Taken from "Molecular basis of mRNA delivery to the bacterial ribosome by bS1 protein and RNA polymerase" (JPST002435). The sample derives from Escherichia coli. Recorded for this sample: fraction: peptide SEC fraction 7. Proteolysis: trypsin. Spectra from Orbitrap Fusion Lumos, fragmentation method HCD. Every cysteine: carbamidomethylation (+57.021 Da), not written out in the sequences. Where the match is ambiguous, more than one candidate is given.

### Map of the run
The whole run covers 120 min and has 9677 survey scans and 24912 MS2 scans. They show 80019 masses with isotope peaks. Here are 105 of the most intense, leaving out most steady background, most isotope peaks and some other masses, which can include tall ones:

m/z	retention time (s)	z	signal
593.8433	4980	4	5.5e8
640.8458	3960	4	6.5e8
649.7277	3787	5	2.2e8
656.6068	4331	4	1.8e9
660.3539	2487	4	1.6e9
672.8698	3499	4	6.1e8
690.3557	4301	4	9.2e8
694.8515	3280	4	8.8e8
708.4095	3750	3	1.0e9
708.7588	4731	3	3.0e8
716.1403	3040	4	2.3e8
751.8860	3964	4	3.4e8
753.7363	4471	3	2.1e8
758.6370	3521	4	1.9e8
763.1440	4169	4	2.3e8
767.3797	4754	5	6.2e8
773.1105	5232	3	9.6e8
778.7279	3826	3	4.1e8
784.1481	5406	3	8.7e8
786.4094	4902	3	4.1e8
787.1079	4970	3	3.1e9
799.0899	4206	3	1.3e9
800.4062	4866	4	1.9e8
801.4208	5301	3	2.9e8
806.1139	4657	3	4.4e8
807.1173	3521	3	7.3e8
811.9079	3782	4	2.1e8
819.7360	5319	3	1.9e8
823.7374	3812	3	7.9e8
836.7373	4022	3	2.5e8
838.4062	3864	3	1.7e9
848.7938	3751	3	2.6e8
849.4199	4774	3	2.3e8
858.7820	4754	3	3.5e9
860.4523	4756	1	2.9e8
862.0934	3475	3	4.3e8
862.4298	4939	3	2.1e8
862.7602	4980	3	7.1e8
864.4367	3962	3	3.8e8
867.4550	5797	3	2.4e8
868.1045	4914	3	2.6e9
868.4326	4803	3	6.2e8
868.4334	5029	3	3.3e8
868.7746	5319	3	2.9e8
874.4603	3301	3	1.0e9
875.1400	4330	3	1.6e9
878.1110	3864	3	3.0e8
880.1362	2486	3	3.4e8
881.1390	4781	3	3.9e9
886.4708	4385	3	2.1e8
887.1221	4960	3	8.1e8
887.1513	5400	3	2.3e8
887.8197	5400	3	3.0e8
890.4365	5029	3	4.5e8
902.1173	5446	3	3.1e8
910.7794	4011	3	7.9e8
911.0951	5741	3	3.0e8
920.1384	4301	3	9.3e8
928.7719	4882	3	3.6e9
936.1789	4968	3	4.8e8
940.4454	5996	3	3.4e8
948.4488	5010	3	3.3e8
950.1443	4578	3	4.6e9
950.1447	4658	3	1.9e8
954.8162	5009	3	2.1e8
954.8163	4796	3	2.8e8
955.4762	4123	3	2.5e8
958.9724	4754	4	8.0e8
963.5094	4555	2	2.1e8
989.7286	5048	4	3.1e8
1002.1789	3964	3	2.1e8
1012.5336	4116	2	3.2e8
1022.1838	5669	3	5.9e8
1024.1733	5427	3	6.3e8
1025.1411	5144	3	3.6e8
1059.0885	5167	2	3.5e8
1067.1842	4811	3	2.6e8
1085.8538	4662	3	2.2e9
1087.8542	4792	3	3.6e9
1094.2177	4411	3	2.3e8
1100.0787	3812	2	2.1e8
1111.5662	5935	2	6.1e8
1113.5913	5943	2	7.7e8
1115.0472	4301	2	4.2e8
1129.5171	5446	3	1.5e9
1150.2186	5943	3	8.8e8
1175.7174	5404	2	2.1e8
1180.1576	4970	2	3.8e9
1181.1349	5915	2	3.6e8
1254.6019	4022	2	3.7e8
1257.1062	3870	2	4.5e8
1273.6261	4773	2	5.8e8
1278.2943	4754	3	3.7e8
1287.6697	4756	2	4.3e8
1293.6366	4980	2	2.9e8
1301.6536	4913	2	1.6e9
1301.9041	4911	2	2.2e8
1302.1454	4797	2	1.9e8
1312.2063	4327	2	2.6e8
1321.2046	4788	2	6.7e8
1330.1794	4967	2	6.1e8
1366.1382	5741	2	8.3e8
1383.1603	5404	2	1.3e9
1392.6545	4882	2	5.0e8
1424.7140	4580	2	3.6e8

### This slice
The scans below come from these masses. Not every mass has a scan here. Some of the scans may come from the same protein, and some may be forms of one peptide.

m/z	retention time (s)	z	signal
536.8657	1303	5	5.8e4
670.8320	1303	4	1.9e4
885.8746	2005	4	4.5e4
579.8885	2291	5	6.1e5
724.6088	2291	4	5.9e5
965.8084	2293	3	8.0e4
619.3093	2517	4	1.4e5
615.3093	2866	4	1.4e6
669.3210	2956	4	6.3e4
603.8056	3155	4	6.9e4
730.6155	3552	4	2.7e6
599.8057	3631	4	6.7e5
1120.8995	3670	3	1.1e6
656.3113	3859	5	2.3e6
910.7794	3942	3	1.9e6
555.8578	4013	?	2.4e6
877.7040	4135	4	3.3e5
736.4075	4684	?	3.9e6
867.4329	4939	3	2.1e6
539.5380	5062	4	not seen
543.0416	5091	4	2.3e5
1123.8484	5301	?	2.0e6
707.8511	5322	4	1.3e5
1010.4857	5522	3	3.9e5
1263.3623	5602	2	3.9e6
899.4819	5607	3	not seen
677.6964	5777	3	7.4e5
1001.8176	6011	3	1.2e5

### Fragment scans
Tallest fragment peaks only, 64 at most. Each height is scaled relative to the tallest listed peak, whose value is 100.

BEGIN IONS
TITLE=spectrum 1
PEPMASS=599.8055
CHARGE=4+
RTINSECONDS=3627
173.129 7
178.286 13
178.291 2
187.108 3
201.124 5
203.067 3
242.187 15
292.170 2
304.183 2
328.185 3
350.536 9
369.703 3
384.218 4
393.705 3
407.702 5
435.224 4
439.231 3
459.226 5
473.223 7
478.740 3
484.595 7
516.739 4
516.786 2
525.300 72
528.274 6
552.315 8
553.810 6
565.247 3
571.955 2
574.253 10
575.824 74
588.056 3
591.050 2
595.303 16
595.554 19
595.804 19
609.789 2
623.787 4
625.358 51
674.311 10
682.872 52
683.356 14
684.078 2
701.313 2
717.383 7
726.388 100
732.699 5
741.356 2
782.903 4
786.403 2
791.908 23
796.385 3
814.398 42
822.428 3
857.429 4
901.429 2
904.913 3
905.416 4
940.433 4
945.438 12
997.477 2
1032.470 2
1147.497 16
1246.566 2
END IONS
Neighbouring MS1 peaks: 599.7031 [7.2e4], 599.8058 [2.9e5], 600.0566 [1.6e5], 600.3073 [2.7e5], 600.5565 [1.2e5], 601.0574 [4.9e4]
Peak labels:
a2: 173.13
b2: 201.12
internal SD: 203.07
y8+++: 350.54
y9+++: 384.22
b7++: 407.70
b4: 439.23
b8++: 473.22
y12+++: 484.60
b9++: 516.74
y8-NH3++: 516.79
y8++: 525.30
y13+++: 528.27
b5: 552.32
b10-H2O++: 565.25
y14+++: 571.96
b10++: 574.25
y9++: 575.82
precursor-H2O++++: 595.30
precursor-NH3++++: 595.55
precursor-NH3++++ 13C: 595.80
b11++: 623.79
y10++: 625.36
b12++: 674.31
y11++: 682.87
b6: 683.36
y12-H2O++: 717.38
y12++: 726.39
y18+++: 732.70
y13-H2O++: 782.90
a7: 786.40
y13++: 791.91
b7-H2O: 796.39
b7: 814.40
y6-NH3: 822.43
y14++: 857.43
b8: 945.44
b9: 1032.47
b10: 1147.50
b11: 1246.57
Match: SLTHLMMMSDVTPIYFRPTR
ID confidence: 0.99

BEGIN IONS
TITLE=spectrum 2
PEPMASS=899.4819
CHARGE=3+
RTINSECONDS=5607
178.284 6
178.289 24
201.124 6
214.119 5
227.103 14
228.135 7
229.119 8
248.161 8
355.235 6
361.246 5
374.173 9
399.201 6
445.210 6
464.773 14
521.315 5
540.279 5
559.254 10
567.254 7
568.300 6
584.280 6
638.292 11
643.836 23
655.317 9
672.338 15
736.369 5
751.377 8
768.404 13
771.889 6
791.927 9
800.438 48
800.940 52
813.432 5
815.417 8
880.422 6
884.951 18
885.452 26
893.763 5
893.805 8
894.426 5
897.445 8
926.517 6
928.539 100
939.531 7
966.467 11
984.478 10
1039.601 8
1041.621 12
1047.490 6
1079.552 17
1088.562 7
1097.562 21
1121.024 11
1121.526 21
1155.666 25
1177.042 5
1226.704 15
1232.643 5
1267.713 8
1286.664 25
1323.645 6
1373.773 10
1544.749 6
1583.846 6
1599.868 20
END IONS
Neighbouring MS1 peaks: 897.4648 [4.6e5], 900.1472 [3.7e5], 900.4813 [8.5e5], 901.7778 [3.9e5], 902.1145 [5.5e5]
Peak labels:
internal SL: 201.12
b2: 214.12
internal PE: 227.10
internal NL: 228.14
internal VE: 229.12
y2: 248.16
y3: 361.25
internal PEF: 374.17
b4: 399.20
internal PEFA: 445.21
y8++: 464.77
y9++: 521.32
internal PEFAN: 559.25
b6-NH3: 567.25
internal PVEEL: 568.30
b6: 584.28
b7-NH3: 638.29
b7: 655.32
internal PEFANL: 672.34
b8-NH3: 751.38
b8: 768.40
y14-NH3++: 791.93
y14++: 800.44
y14++ 13C: 800.94
b9-NH3: 880.42
precursor-NH3+++: 893.81
b9: 897.45
y8: 928.54
b10-H2O: 966.47
b10: 984.48
y9: 1041.62
b11-H2O: 1079.55
b11: 1097.56
y10: 1155.67
y11: 1226.70
y12: 1373.77
y14: 1599.87
Match: VNNANAALESLPEFANLPVEELITK
ID confidence: 0.99

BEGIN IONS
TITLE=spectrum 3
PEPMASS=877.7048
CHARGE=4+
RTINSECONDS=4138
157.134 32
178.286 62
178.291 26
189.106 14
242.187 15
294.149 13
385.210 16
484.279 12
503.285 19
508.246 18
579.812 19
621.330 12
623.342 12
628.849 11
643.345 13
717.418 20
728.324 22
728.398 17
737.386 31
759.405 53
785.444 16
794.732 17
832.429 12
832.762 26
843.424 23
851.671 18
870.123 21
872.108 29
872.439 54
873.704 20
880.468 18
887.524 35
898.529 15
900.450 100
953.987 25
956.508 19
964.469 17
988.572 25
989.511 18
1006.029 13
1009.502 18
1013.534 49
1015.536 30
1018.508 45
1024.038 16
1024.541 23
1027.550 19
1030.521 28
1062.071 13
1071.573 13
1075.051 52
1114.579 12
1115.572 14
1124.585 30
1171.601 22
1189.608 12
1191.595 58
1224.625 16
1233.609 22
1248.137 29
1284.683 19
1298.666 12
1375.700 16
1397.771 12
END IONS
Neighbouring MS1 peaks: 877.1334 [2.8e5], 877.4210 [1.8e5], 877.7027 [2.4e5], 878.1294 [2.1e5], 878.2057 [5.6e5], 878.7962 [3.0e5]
Peak labels:
y2-H2O: 242.19
y5: 623.34
y6: 737.39
b22+++: 794.73
b23+++: 832.43
b23+++ 13C: 832.76
b24+++: 870.12
y7: 900.45
y8: 1013.53
b19++: 1024.04
b19++ 13C: 1024.54
y18-NH3++: 1030.52
b10: 1124.59
b22++: 1191.60
b23++: 1248.14
y11: 1298.67
y24-H2O++: 1375.70
Match: VKETPNATWPVHAVITNSTYDGLLYNTDFIK
ID confidence: 0.90

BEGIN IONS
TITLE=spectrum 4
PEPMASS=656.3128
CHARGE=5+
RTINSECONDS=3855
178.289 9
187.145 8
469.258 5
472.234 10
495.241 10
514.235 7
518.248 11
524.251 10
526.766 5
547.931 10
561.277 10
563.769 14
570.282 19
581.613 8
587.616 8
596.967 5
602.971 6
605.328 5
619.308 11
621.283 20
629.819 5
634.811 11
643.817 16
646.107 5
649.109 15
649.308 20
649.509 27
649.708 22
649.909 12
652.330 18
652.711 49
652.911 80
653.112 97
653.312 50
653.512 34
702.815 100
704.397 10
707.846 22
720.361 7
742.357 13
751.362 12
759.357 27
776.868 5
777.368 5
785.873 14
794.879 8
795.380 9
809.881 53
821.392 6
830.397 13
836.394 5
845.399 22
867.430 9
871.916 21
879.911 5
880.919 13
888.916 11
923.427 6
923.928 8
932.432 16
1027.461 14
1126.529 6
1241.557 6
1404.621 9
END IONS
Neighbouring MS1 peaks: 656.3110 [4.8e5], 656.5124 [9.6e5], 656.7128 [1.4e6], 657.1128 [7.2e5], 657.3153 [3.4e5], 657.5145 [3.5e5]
Peak labels:
y3: 469.26
b13+++: 472.23
y7++: 514.24
b10-NH3++: 518.25
b10++: 526.77
b11-H2O++: 561.28
y8++: 563.77
b11++: 570.28
b17+++: 587.62
y9++: 621.28
b12-H2O++: 634.81
b12++: 643.82
precursor-H2O^5: 652.71
precursor-NH3^5: 652.91
precursor-NH3^5 13C: 653.11
precursor-NH3^5 13C2: 653.31
precursor-NH3^5 13C3: 653.51
y10++: 702.82
b13++: 707.85
y5: 720.36
b14-H2O++: 742.36
b14++: 751.36
y11++: 759.36
b15-H2O++: 785.87
b15++: 794.88
b15++ 13C: 795.38
y12++: 809.88
b16-H2O++: 821.39
b16++: 830.40
y13-H2O++: 836.39
y13++: 845.40
y6: 867.43
b17-H2O++: 871.92
y14-H2O++: 879.91
b17++: 880.92
y14++: 888.92
y15-H2O++: 923.43
y15-H2O++ 13C: 923.93
y15++: 932.43
y7: 1027.46
y8: 1126.53
y9: 1241.56
y10: 1404.62
Match: KDLELGGHMASFQSSATIYDVCFNHFFR
ID confidence: 0.99

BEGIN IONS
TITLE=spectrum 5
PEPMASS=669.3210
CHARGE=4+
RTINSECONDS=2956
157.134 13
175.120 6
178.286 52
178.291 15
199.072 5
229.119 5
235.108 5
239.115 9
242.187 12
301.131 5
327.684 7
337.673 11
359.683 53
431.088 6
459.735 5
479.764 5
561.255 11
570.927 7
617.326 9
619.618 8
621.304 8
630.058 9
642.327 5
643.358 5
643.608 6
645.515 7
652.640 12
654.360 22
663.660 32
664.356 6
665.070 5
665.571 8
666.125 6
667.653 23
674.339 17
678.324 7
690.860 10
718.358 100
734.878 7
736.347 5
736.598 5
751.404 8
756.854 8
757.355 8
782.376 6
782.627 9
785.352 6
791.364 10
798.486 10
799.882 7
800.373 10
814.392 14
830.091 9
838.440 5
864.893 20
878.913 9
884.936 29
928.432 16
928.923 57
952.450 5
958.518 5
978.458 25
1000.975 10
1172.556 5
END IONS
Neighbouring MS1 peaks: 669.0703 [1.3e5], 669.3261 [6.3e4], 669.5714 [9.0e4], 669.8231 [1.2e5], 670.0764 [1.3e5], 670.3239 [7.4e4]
Peak labels:
b6++: 337.67
b8++: 459.74
y8++: 479.76
b5: 561.26
y11++: 617.33
precursor-NH3++++: 665.07
y17+++: 667.65
b6: 674.34
y12++: 690.86
b14++: 785.35
y7: 798.49
b21+++: 800.37
y14++: 814.39
y15++: 878.91
y16++: 952.45
y8: 958.52
y17++: 1000.98
Match: SAHQHLPFECSFGAFCGVLRPEK
ID confidence: 0.90

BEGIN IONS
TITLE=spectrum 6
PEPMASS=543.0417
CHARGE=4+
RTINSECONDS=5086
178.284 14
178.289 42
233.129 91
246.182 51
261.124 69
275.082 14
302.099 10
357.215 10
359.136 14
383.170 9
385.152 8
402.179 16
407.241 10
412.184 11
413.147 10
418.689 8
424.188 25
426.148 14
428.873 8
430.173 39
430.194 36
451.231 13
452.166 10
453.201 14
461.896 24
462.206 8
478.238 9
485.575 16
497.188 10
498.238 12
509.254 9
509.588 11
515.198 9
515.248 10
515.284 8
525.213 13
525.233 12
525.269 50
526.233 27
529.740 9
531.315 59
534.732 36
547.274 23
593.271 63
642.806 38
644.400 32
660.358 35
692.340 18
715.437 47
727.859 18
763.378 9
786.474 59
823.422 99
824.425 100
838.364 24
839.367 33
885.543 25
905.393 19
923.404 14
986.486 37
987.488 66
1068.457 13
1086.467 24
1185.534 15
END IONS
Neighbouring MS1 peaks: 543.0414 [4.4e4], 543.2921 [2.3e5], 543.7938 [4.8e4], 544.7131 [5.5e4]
Peak labels:
b6++: 383.17
b7++: 418.69
b11+++: 428.87
b8-H2O++: 453.20
b12+++: 461.90
b8++: 462.21
b13+++: 485.58
b14+++: 509.25
b14+++ 13C: 509.59
y5: 531.32
b9-H2O++: 534.73
b10++: 593.27
b11++: 642.81
y6: 644.40
b12++: 692.34
y7: 715.44
b13++: 727.86
b14++: 763.38
y8: 786.47
y9: 885.54
b8-H2O: 905.39
b8: 923.40
b9-H2O: 1068.46
b9: 1086.47
b10: 1185.53
Match: HHFEVDASYVVVAALGE(+14.02)LAK
ID confidence: 0.85
Other contenders: anything else (0.15)

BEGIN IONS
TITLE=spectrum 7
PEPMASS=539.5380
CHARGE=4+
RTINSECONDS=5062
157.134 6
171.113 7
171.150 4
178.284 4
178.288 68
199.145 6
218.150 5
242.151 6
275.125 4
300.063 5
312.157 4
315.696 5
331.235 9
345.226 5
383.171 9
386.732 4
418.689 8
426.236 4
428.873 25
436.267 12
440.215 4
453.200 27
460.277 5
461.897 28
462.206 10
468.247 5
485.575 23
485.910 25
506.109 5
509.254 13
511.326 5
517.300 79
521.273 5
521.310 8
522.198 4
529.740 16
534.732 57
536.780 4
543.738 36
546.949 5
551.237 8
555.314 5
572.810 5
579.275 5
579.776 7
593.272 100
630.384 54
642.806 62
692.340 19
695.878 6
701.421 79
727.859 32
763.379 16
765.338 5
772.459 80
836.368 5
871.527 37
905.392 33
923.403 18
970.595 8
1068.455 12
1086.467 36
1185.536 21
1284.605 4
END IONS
Against scan 6, this peptide measures about 14.01 Da lighter. The peaks in common include scan 6's b11++, b11+++, b12++, b12+++, b13++, b13+++, b14++ and b14+++. Shifted by that mass: that scan's y5 to 517.30, y6 to 630.38, y7 to 701.42, y8 to 772.46, y9 to 871.53.
Peak labels:
internal VA: 171.11
internal VV-CO: 171.15
internal VV: 199.15
y2: 218.15
internal VAA: 242.15
b2: 275.13
y6++: 315.70
y3: 331.24
b6++: 383.17
y8++: 386.73
b7++: 418.69
b11+++: 428.87
y9++: 436.27
b8-H2O++: 453.20
y4: 460.28
b12+++: 461.90
b8++: 462.21
b13+++: 485.58
b13+++ 13C: 485.91
b14+++: 509.25
y5: 517.30
b9-H2O++: 534.73
b9++: 543.74
b15+++: 546.95
b4: 551.24
b10++: 593.27
y6: 630.38
b11++: 642.81
b12++: 692.34
y7: 701.42
b13++: 727.86
b14++: 763.38
b6: 765.34
y8: 772.46
b7: 836.37
y9: 871.53
b8-H2O: 905.39
b8: 923.40
y10: 970.60
b9-H2O: 1068.46
b9: 1086.47
b10: 1185.54
b11: 1284.61
Match: HHFEVDASYVVVAALGELAK
ID confidence: 0.99

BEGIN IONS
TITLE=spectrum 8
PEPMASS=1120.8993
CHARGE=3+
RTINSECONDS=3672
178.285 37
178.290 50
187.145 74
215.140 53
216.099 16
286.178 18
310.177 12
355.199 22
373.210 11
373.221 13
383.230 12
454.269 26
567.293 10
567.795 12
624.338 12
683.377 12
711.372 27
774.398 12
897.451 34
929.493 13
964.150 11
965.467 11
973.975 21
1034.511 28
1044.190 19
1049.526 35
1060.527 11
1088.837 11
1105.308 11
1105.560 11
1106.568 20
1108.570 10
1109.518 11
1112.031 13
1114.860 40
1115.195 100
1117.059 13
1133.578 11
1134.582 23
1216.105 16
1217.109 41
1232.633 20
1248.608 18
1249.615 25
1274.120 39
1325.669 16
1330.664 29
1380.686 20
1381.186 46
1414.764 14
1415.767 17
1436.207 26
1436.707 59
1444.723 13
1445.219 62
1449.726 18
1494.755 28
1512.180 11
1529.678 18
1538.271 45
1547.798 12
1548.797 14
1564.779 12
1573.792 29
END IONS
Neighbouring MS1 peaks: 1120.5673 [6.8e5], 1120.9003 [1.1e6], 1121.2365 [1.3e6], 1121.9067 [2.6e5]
Peak labels: no ion series assigned
Match: no confident match

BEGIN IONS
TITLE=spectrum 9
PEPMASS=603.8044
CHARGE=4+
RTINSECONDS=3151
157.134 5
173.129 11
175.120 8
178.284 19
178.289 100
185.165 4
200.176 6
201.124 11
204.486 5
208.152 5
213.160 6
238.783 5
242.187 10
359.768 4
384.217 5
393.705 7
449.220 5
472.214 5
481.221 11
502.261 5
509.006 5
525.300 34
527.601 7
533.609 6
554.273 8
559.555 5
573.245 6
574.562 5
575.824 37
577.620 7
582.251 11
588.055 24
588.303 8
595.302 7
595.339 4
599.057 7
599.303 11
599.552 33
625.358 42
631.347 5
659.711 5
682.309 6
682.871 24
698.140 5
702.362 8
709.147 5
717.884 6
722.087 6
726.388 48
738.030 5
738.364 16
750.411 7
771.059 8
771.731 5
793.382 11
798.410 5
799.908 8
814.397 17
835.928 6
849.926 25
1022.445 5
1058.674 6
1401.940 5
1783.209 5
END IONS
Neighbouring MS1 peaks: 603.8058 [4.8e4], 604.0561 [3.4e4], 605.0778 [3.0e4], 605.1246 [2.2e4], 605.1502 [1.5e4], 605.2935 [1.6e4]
Compared with scan 1, this peptide measures about 16.00 Da heavier. Recurring here: scan 1's b2, b7, y8++, y9++, y9+++, y10++, y11++ and y12++. Shifted by that mass, divided by the ion's charge: that scan's b8++ to 481.22, b10++ to 582.25, b12++ to 682.31, y13++ to 799.91, y13+++ to 533.61.
Peak labels:
a2: 173.13
y1: 175.12
b2: 201.12
y9+++: 384.22
b8-H2O++: 472.21
b8++: 481.22
y8++: 525.30
y13+++: 533.61
b10-H2O++: 573.25
y9++: 575.82
b10++: 582.25
precursor-H2O++++: 599.30
precursor-NH3++++: 599.55
y10++: 625.36
b12++: 682.31
y11++: 682.87
y12++: 726.39
y18+++: 738.03
y13++: 799.91
b7: 814.40
Match: SLTHLMMM(+15.99)SDVTPIYFRPTR
ID confidence: 0.90

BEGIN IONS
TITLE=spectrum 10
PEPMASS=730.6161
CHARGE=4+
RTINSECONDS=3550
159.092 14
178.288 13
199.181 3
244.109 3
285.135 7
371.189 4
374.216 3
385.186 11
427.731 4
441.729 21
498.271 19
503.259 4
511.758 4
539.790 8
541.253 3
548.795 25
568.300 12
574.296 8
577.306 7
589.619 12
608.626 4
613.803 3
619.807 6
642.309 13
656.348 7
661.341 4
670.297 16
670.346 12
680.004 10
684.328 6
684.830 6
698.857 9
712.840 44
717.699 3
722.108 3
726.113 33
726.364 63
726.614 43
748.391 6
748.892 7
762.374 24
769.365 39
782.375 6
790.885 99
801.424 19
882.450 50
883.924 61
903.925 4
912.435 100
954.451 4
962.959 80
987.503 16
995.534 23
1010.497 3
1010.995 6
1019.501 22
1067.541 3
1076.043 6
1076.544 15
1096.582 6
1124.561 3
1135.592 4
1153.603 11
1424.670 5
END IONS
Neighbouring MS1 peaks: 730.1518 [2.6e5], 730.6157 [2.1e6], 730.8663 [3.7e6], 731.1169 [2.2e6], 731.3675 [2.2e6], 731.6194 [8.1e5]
Peak labels:
imm. W: 159.09
internal GW: 244.11
b2: 285.14
y3: 374.22
b7++: 385.19
b8++: 441.73
b9++: 498.27
y4: 503.26
b10-H2O++: 539.79
b5: 541.25
b10++: 548.80
b11-H2O++: 568.30
y5: 574.30
b11++: 577.31
y16+++: 589.62
y17+++: 608.63
y11++: 619.81
y18+++: 642.31
b12-H2O++: 661.34
b6: 670.30
b12++: 670.35
y19+++: 680.00
y12++: 684.33
y12++ 13C: 684.83
b13++: 698.86
y13++: 712.84
y20+++: 717.70
precursor-H2O++++: 726.11
precursor-NH3++++: 726.36
precursor-NH3++++ 13C: 726.61
b14++: 748.39
b14++ 13C: 748.89
y14++: 762.37
b7: 769.37
y15-NH3++: 782.38
y15++: 790.89
y8: 801.42
b8: 882.45
y16++: 883.92
y17-NH3++: 903.93
y17++: 912.44
y18-NH3++: 954.45
y18++: 962.96
y9: 987.50
b9: 995.53
y19-H2O++: 1010.50
y19-NH3++: 1011.00
y19++: 1019.50
y20++: 1076.04
y20++ 13C: 1076.54
b10: 1096.58
y10: 1124.56
b11-H2O: 1135.59
b11: 1153.60
y13: 1424.67
Match: FHAGQEVLLTGWGVGENHWGGLAEQAR
ID confidence: 0.99

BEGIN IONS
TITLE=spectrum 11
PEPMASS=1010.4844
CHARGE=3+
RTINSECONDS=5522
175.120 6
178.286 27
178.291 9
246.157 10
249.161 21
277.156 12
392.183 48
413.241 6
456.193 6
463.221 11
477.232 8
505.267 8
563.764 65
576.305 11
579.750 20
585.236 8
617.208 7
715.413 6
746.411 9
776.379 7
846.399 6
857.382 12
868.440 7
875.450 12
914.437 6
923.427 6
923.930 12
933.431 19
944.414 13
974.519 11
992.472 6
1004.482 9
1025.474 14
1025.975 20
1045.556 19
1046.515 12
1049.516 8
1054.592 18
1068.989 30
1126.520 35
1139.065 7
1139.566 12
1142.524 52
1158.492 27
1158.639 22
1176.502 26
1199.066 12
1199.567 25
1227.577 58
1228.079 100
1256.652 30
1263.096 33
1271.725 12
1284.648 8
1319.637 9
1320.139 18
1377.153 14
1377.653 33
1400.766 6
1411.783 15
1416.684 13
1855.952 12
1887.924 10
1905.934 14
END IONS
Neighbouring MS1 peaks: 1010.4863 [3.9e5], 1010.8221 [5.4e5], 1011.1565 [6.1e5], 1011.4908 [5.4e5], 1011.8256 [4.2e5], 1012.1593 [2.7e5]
Peak labels:
y1: 175.12
a2: 249.16
b2: 277.16
b3: 392.18
internal YDLA: 463.22
b4: 505.27
b5: 576.31
b7: 746.41
y7: 846.40
y15++: 923.43
y15++ 13C: 923.93
y8: 933.43
b17++: 992.47
precursor-H2O+++: 1004.48
y17++: 1025.47
y17++ 13C: 1025.98
y9: 1046.52
y18++: 1068.99
y19++: 1142.52
y20++: 1199.07
y20++ 13C: 1199.57
y21++: 1227.58
y21++ 13C: 1228.08
y11: 1256.65
y22++: 1263.10
y23++: 1319.64
y23++ 13C: 1320.14
y24++: 1377.15
y24++ 13C: 1377.65
y12: 1416.68
Match: LYDLAGLFSGFYEHCPILSAENEEVR
ID confidence: 0.99

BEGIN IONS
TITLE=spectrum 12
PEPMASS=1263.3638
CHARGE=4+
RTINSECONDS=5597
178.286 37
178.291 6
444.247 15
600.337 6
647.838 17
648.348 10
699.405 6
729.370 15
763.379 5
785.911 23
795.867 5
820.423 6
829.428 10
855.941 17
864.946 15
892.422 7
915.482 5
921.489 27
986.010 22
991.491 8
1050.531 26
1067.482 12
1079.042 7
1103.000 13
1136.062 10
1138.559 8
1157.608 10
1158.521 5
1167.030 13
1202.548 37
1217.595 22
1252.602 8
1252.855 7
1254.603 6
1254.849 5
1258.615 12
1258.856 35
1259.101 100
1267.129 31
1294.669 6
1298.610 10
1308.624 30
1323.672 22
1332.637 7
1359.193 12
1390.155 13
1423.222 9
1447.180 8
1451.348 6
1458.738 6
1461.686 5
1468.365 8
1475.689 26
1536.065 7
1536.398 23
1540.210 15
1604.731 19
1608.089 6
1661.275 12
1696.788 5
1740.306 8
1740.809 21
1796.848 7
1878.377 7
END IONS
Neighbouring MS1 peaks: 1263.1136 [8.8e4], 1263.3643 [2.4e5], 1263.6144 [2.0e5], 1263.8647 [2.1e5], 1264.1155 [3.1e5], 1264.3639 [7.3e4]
Peak labels: no ion series assigned
Match: no peptide assigned

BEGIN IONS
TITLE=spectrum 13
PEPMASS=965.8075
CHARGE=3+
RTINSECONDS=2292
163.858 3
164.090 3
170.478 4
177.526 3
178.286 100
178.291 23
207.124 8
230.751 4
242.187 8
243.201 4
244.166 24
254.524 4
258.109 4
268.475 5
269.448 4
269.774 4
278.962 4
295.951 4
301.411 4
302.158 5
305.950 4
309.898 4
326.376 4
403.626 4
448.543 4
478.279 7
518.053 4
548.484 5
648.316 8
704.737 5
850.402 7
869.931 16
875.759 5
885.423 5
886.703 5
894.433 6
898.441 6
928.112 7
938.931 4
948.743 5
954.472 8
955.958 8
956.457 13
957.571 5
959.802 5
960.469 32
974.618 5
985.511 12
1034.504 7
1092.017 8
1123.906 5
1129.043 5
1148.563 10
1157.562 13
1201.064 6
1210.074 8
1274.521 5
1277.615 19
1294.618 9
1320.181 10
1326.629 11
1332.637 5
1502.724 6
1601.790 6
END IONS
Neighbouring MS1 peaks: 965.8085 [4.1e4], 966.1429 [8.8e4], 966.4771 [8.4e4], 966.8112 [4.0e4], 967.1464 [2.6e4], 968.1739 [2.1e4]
Peak labels:
y2: 244.17
y4: 478.28
b14++: 869.93
y23+++: 894.43
b15++: 898.44
y24+++: 928.11
b16++: 955.96
b16++ 13C: 956.46
precursor-H2O+++: 959.80
y9: 985.51
y18++: 1034.50
y19++: 1092.02
y20++: 1148.56
y11: 1157.56
b21-NH3++: 1201.06
y12: 1294.62
b23++: 1326.63
y23-NH3++: 1332.64
b12: 1502.72
b13: 1601.79
Match: LTQEQLDNFRQEVHGN(+0.98)GLSSYPHPK
ID confidence: 0.90

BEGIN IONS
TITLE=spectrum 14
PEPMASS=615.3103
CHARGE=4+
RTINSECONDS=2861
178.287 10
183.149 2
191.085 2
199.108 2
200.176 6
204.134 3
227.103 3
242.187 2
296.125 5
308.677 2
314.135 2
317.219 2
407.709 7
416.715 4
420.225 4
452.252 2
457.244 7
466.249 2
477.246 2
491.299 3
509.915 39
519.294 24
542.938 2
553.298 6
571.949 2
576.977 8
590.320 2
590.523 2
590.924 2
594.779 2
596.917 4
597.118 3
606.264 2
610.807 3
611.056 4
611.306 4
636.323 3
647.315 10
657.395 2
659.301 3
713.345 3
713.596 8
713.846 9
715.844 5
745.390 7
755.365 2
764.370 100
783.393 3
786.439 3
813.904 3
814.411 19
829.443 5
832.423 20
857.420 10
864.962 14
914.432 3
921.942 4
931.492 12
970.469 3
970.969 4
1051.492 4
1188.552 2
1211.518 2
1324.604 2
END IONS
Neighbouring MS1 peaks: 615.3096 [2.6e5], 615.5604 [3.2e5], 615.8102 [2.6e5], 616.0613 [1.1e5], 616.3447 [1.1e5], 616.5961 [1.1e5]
Peak labels:
internal PE-CO: 199.11
y2: 204.13
internal PE: 227.10
internal PES-H2O: 296.13
b6++: 308.68
internal PES: 314.14
y3: 317.22
b8-H2O++: 407.71
b8++: 416.72
b4: 420.23
b9-H2O++: 457.24
b9++: 466.25
internal PLEH: 477.25
a5: 491.30
y13+++: 509.92
b5: 519.29
y14+++: 542.94
y15+++: 571.95
y10++: 594.78
precursor-H2O++++: 610.81
precursor-NH3++++: 611.06
precursor-NH3++++ 13C: 611.31
y6: 636.32
y17+++: 647.32
y11++: 659.30
y12++: 715.84
b7: 745.39
y13-H2O++: 755.37
y13++: 764.37
y7: 783.39
y14++: 813.90
b8-H2O: 814.41
b8: 832.42
y15++: 857.42
y8: 914.43
y16++: 921.94
b9: 931.49
y17++: 970.47
y17++ 13C: 970.97
y9: 1051.49
y10: 1188.55
Match: KAGYVPESVPLEHHMFGMMLGK
ID confidence: 0.99

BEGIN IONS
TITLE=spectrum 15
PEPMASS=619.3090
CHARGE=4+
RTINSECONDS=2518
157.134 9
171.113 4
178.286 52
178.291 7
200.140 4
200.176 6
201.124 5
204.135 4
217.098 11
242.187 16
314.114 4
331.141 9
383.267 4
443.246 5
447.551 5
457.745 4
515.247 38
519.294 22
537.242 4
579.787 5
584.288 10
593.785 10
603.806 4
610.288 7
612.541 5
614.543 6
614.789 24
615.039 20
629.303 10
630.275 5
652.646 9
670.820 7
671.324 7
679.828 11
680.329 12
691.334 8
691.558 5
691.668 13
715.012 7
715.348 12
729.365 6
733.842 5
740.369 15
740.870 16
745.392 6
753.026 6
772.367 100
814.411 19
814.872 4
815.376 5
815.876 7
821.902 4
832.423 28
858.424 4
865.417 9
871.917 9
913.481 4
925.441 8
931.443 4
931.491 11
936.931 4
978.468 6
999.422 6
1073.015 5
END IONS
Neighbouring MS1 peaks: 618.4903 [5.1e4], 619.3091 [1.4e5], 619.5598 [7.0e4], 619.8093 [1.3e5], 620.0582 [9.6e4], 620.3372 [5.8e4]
Peak labels:
internal LG: 171.11
b2: 200.14
y2: 204.14
y13+++: 515.25
b5: 519.29
y17+++: 652.65
y13-CH4SO++: 740.37
y13-CH4SO++ 13C: 740.87
b7: 745.39
y13++: 772.37
b8-H2O: 814.41
y14++: 821.90
b8: 832.42
y15++: 865.42
b9-H2O: 913.48
b9: 931.49
y17++: 978.47
Match: KAGYVPESVPLEHHM(+15.99)FGMMLGK
ID confidence: 0.35
Other contenders: KAGYVPESVPLEHHMFGMM(+15.99)LGK (0.30); KAGYVPESVPLEHHMFGM(+15.99)MLGK (0.25)
The doubt is over which residue is modified.

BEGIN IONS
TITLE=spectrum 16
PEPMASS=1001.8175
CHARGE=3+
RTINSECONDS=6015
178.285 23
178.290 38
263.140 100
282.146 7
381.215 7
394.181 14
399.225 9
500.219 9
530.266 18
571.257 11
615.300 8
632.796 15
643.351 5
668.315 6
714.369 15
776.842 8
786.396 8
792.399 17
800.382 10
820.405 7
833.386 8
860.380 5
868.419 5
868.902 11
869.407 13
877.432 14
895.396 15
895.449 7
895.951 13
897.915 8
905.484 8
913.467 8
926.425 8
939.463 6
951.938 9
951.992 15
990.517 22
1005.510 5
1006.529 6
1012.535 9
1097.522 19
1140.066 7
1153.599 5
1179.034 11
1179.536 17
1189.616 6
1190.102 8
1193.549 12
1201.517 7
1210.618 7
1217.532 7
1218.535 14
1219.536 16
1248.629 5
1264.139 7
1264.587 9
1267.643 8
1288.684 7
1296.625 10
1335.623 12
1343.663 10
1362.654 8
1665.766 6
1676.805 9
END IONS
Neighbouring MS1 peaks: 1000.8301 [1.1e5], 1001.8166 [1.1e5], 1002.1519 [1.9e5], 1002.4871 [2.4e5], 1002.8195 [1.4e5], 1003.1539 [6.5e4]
Peak labels:
y2: 263.14
y3: 394.18
internal PTTV: 399.23
internal PTTVM: 530.27
y7: 792.40
b7: 820.41
b8: 877.43
y8: 905.48
y9: 1006.53
y10: 1153.60
b11: 1193.55
y11: 1210.62
b12: 1264.59
y12: 1267.64
b13: 1335.62
b16: 1665.77
Match: VLAQMNYGGCVAACGLAGGFTLPTTVMPF
ID confidence: 0.99

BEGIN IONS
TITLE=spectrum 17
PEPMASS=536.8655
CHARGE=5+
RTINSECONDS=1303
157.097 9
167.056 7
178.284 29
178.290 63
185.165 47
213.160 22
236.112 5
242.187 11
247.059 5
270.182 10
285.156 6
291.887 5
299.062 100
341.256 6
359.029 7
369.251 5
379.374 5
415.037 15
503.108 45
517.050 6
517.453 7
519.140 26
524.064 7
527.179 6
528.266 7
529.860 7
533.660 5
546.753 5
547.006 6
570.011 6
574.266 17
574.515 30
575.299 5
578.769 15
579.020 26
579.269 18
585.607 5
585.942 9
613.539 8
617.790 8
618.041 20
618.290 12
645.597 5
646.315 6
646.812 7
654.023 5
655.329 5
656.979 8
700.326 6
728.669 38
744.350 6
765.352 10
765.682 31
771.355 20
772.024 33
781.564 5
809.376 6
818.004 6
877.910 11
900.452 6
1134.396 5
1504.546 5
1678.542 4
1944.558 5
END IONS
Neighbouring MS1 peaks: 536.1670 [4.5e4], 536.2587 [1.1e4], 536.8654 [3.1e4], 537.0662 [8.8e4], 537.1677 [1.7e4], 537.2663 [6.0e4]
Peak labels:
a2: 185.17
b2: 213.16
a3: 242.19
b3: 270.18
internal GVQ: 285.16
a4: 341.26
b4: 369.25
y24^5: 517.05
precursor-CH4SO^5: 524.06
y16+++: 585.61
y16+++ 13C: 585.94
y20+++: 728.67
y21+++: 771.36
y15++: 809.38
y16++: 877.91
y8: 900.45
Match: VIGVQSENVHGM(+15.99)AASFHSGEITTHR
ID confidence: 0.90

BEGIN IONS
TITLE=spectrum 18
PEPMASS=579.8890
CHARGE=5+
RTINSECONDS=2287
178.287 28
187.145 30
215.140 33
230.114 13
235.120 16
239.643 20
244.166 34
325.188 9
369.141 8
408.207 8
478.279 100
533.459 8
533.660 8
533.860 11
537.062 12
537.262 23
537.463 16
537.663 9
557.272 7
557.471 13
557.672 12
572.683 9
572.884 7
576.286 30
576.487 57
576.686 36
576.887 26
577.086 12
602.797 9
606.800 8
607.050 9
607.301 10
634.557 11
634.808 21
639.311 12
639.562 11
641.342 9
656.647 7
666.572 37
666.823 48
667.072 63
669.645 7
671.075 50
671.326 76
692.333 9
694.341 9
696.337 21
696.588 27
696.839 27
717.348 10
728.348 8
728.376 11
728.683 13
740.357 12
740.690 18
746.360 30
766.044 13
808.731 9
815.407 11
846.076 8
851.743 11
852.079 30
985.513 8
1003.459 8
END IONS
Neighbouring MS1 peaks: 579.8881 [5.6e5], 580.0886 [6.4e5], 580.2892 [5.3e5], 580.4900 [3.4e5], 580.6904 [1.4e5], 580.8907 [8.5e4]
The same neutral mass as scan 13, in a different charge state and at about the same time. The peaks in common include scan 13's y2, y4 and y9.
Peak labels:
a2: 187.15
b2: 215.14
y4++: 239.64
y2: 244.17
b3-H2O: 325.19
y7++: 408.21
y4: 478.28
y23^5: 537.06
y23^5 13C: 537.26
y23^5 13C2: 537.46
y23^5 13C3: 537.66
y24^5: 557.27
y24^5 13C: 557.47
y24^5 13C2: 557.67
precursor-H2O^5: 576.29
precursor-NH3^5: 576.49
precursor-NH3^5 13C: 576.69
precursor-NH3^5 13C2: 576.89
precursor-NH3^5 13C3: 577.09
y5: 641.34
b17+++: 656.65
b18+++: 694.34
y19+++: 728.35
y6: 728.38
y19+++ 13C: 728.68
y20+++: 766.04
y21+++: 808.73
y7: 815.41
y22+++: 851.74
y22+++ 13C: 852.08
y9: 985.51
Match: LTQEQLDNFRQEVHGN(+0.98)GLSSYPHPK
ID confidence: 0.70
Other contenders: LTQEQLDN(+0.98)FRQEVHGNGLSSYPHPK (0.10); LTQEQ(+0.98)LDNFRQEVHGNGLSSYPHPK (0.05); LTQEQLDNFRQ(+0.98)EVHGNGLSSYPHPK (0.05)
The doubt is over which residue is modified.

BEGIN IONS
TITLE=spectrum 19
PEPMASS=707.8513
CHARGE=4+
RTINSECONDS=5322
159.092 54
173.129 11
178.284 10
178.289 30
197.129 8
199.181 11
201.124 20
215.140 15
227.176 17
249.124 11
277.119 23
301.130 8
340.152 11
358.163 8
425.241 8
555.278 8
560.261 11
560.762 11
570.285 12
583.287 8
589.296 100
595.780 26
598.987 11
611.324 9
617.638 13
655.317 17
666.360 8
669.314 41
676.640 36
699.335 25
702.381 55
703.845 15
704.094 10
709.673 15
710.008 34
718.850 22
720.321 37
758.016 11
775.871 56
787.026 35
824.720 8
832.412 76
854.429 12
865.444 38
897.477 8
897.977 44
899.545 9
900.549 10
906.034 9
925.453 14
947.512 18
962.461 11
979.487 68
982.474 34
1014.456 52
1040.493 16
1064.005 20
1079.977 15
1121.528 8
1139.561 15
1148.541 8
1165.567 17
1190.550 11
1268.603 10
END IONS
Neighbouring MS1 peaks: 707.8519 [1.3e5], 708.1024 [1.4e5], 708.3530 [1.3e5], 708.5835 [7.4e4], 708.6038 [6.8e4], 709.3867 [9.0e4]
Peak labels:
imm. W: 159.09
internal WN: 301.13
b14+++: 555.28
b9++: 560.26
b9++ 13C: 560.76
y9++: 583.29
y5: 589.30
b10++: 595.78
b16+++: 655.32
b11++: 669.31
y6: 702.38
b17+++: 709.67
b17+++ 13C: 710.01
b12++: 718.85
b13++: 775.87
b14++: 832.41
y7: 865.44
b15++: 925.45
y8-NH3: 962.46
y8: 979.49
b16++: 982.47
b17++: 1064.01
y9-NH3: 1148.54
y9: 1165.57
b10: 1190.55
b21-H2O++: 1268.60
Match: FHDKESDFLAFVNLWNYLGEQQK
ID confidence: 0.90

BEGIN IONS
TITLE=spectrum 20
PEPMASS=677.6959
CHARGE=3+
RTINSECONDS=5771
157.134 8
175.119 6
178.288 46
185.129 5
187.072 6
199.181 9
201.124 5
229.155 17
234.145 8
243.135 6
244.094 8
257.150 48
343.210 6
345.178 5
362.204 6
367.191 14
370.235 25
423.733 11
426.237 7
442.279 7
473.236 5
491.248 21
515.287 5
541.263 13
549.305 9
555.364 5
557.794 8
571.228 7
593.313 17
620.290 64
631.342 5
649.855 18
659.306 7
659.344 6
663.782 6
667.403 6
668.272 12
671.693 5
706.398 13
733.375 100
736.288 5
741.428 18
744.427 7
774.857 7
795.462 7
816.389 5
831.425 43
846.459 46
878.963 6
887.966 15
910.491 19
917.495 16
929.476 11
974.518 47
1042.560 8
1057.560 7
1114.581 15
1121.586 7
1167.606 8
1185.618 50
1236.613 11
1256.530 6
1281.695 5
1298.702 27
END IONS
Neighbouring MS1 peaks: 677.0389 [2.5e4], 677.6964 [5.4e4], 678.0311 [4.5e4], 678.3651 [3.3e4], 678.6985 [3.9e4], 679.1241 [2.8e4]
Peak labels:
internal AL-CO: 157.13
internal AL: 185.13
internal SL: 201.12
a2: 229.16
y2: 234.15
internal LE: 243.14
internal QD: 244.09
b2: 257.15
y3-NH3: 345.18
y3: 362.20
y6++: 367.19
b3: 370.24
y7++: 423.73
internal PSLQ: 426.24
y4-H2O: 473.24
y4: 491.25
internal PSLQD: 541.26
y5: 620.29
b6: 667.40
precursor-H2O+++: 671.69
y6: 733.38
b7: 795.46
y15++: 831.43
y7: 846.46
y16-H2O++: 878.96
y16++: 887.97
b8: 910.49
y8: 917.50
y9: 974.52
b9: 1057.56
b10: 1114.58
y10: 1121.59
b11-H2O: 1167.61
b11: 1185.62
y11: 1236.61
b12: 1298.70
Match: LE(+14.02)LPSLQDFGALLEEQSK
ID confidence: 0.90

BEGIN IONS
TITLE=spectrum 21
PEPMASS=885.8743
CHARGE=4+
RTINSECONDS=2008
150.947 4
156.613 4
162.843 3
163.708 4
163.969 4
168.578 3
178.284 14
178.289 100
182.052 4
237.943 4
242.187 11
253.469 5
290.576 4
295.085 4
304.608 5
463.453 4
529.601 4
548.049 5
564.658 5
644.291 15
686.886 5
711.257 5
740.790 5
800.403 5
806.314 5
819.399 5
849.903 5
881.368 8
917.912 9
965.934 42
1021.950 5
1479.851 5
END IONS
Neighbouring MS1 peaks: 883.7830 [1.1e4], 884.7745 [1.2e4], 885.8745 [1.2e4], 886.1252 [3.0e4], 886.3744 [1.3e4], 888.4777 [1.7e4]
Peak labels: no ion series assigned
Match: no peptide assigned

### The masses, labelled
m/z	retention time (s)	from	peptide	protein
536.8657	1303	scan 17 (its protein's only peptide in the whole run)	VIGVQSENVHGM(+15.99)AASFHSGEITTHR	tdcB (rests on one peptide)
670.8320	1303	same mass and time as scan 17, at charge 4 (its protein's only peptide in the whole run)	VIGVQSENVHGM(+15.99)AASFHSGEITTHR	tdcB (rests on one peptide)
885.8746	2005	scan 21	no label	-
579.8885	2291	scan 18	LTQEQLDNFRQEVHGN(+0.98)GLSSYPHPK (site uncertain)	aceE
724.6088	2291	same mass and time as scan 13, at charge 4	LTQEQLDNFRQEVHGN(+0.98)GLSSYPHPK	aceE
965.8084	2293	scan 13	LTQEQLDNFRQEVHGN(+0.98)GLSSYPHPK	aceE
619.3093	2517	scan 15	KAGYVPESVPLEHHM(+15.99)FGMMLGK (site uncertain)	argS
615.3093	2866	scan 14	KAGYVPESVPLEHHMFGMMLGK	argS
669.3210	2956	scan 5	SAHQHLPFECSFGAFCGVLRPEK	hsdS
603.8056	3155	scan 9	SLTHLMMM(+15.99)SDVTPIYFRPTR	cadA
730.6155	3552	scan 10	FHAGQEVLLTGWGVGENHWGGLAEQAR	acuI
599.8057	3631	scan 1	SLTHLMMMSDVTPIYFRPTR	cadA
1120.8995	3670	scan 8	no label	-
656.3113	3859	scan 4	KDLELGGHMASFQSSATIYDVCFNHFFR	aceE
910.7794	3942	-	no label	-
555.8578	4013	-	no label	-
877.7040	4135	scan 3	VKETPNATWPVHAVITNSTYDGLLYNTDFIK	cadA
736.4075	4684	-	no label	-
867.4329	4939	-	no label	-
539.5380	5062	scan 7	HHFEVDASYVVVAALGELAK	aceE
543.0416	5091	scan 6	HHFEVDASYVVVAALGE(+14.02)LAK	aceE
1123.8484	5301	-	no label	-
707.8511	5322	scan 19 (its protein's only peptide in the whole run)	FHDKESDFLAFVNLWNYLGEQQK	hrpA (rests on one peptide)
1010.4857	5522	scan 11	LYDLAGLFSGFYEHCPILSAENEEVR	argS
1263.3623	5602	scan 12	no label	-
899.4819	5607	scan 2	VNNANAALESLPEFANLPVEELITK	sodA
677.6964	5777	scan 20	LE(+14.02)LPSLQDFGALLEEQSK	aceE
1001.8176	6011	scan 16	VLAQMNYGGCVAACGLAGGFTLPTTVMPF	acuI

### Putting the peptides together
- Scans 1, 3 and 9: 2 peptides of Inducible lysine decarboxylase (cadA, P0A9H4). These scans cover residues 247-266 and 289-319 of its 715 residues.
- Scans 4, 6, 7, 13, 18 and 20: 4 peptides of Pyruvate dehydrogenase E1 component (aceE, P0AFG9). These scans cover residues 100-127, 158-182, 474-491 and 840-859 of its 887 residues.
- Scans 10 and 16: 2 peptides of Probable acrylyl-CoA reductase AcuI (acuI, P26646). These scans cover residues 77-103 and 227-255 of its 324 residues.
- Scans 11, 14 and 15: 2 peptides of Arginine--tRNA ligase (argS, Q8XCH2). These scans cover residues 354-375 and 523-548 of its 577 residues.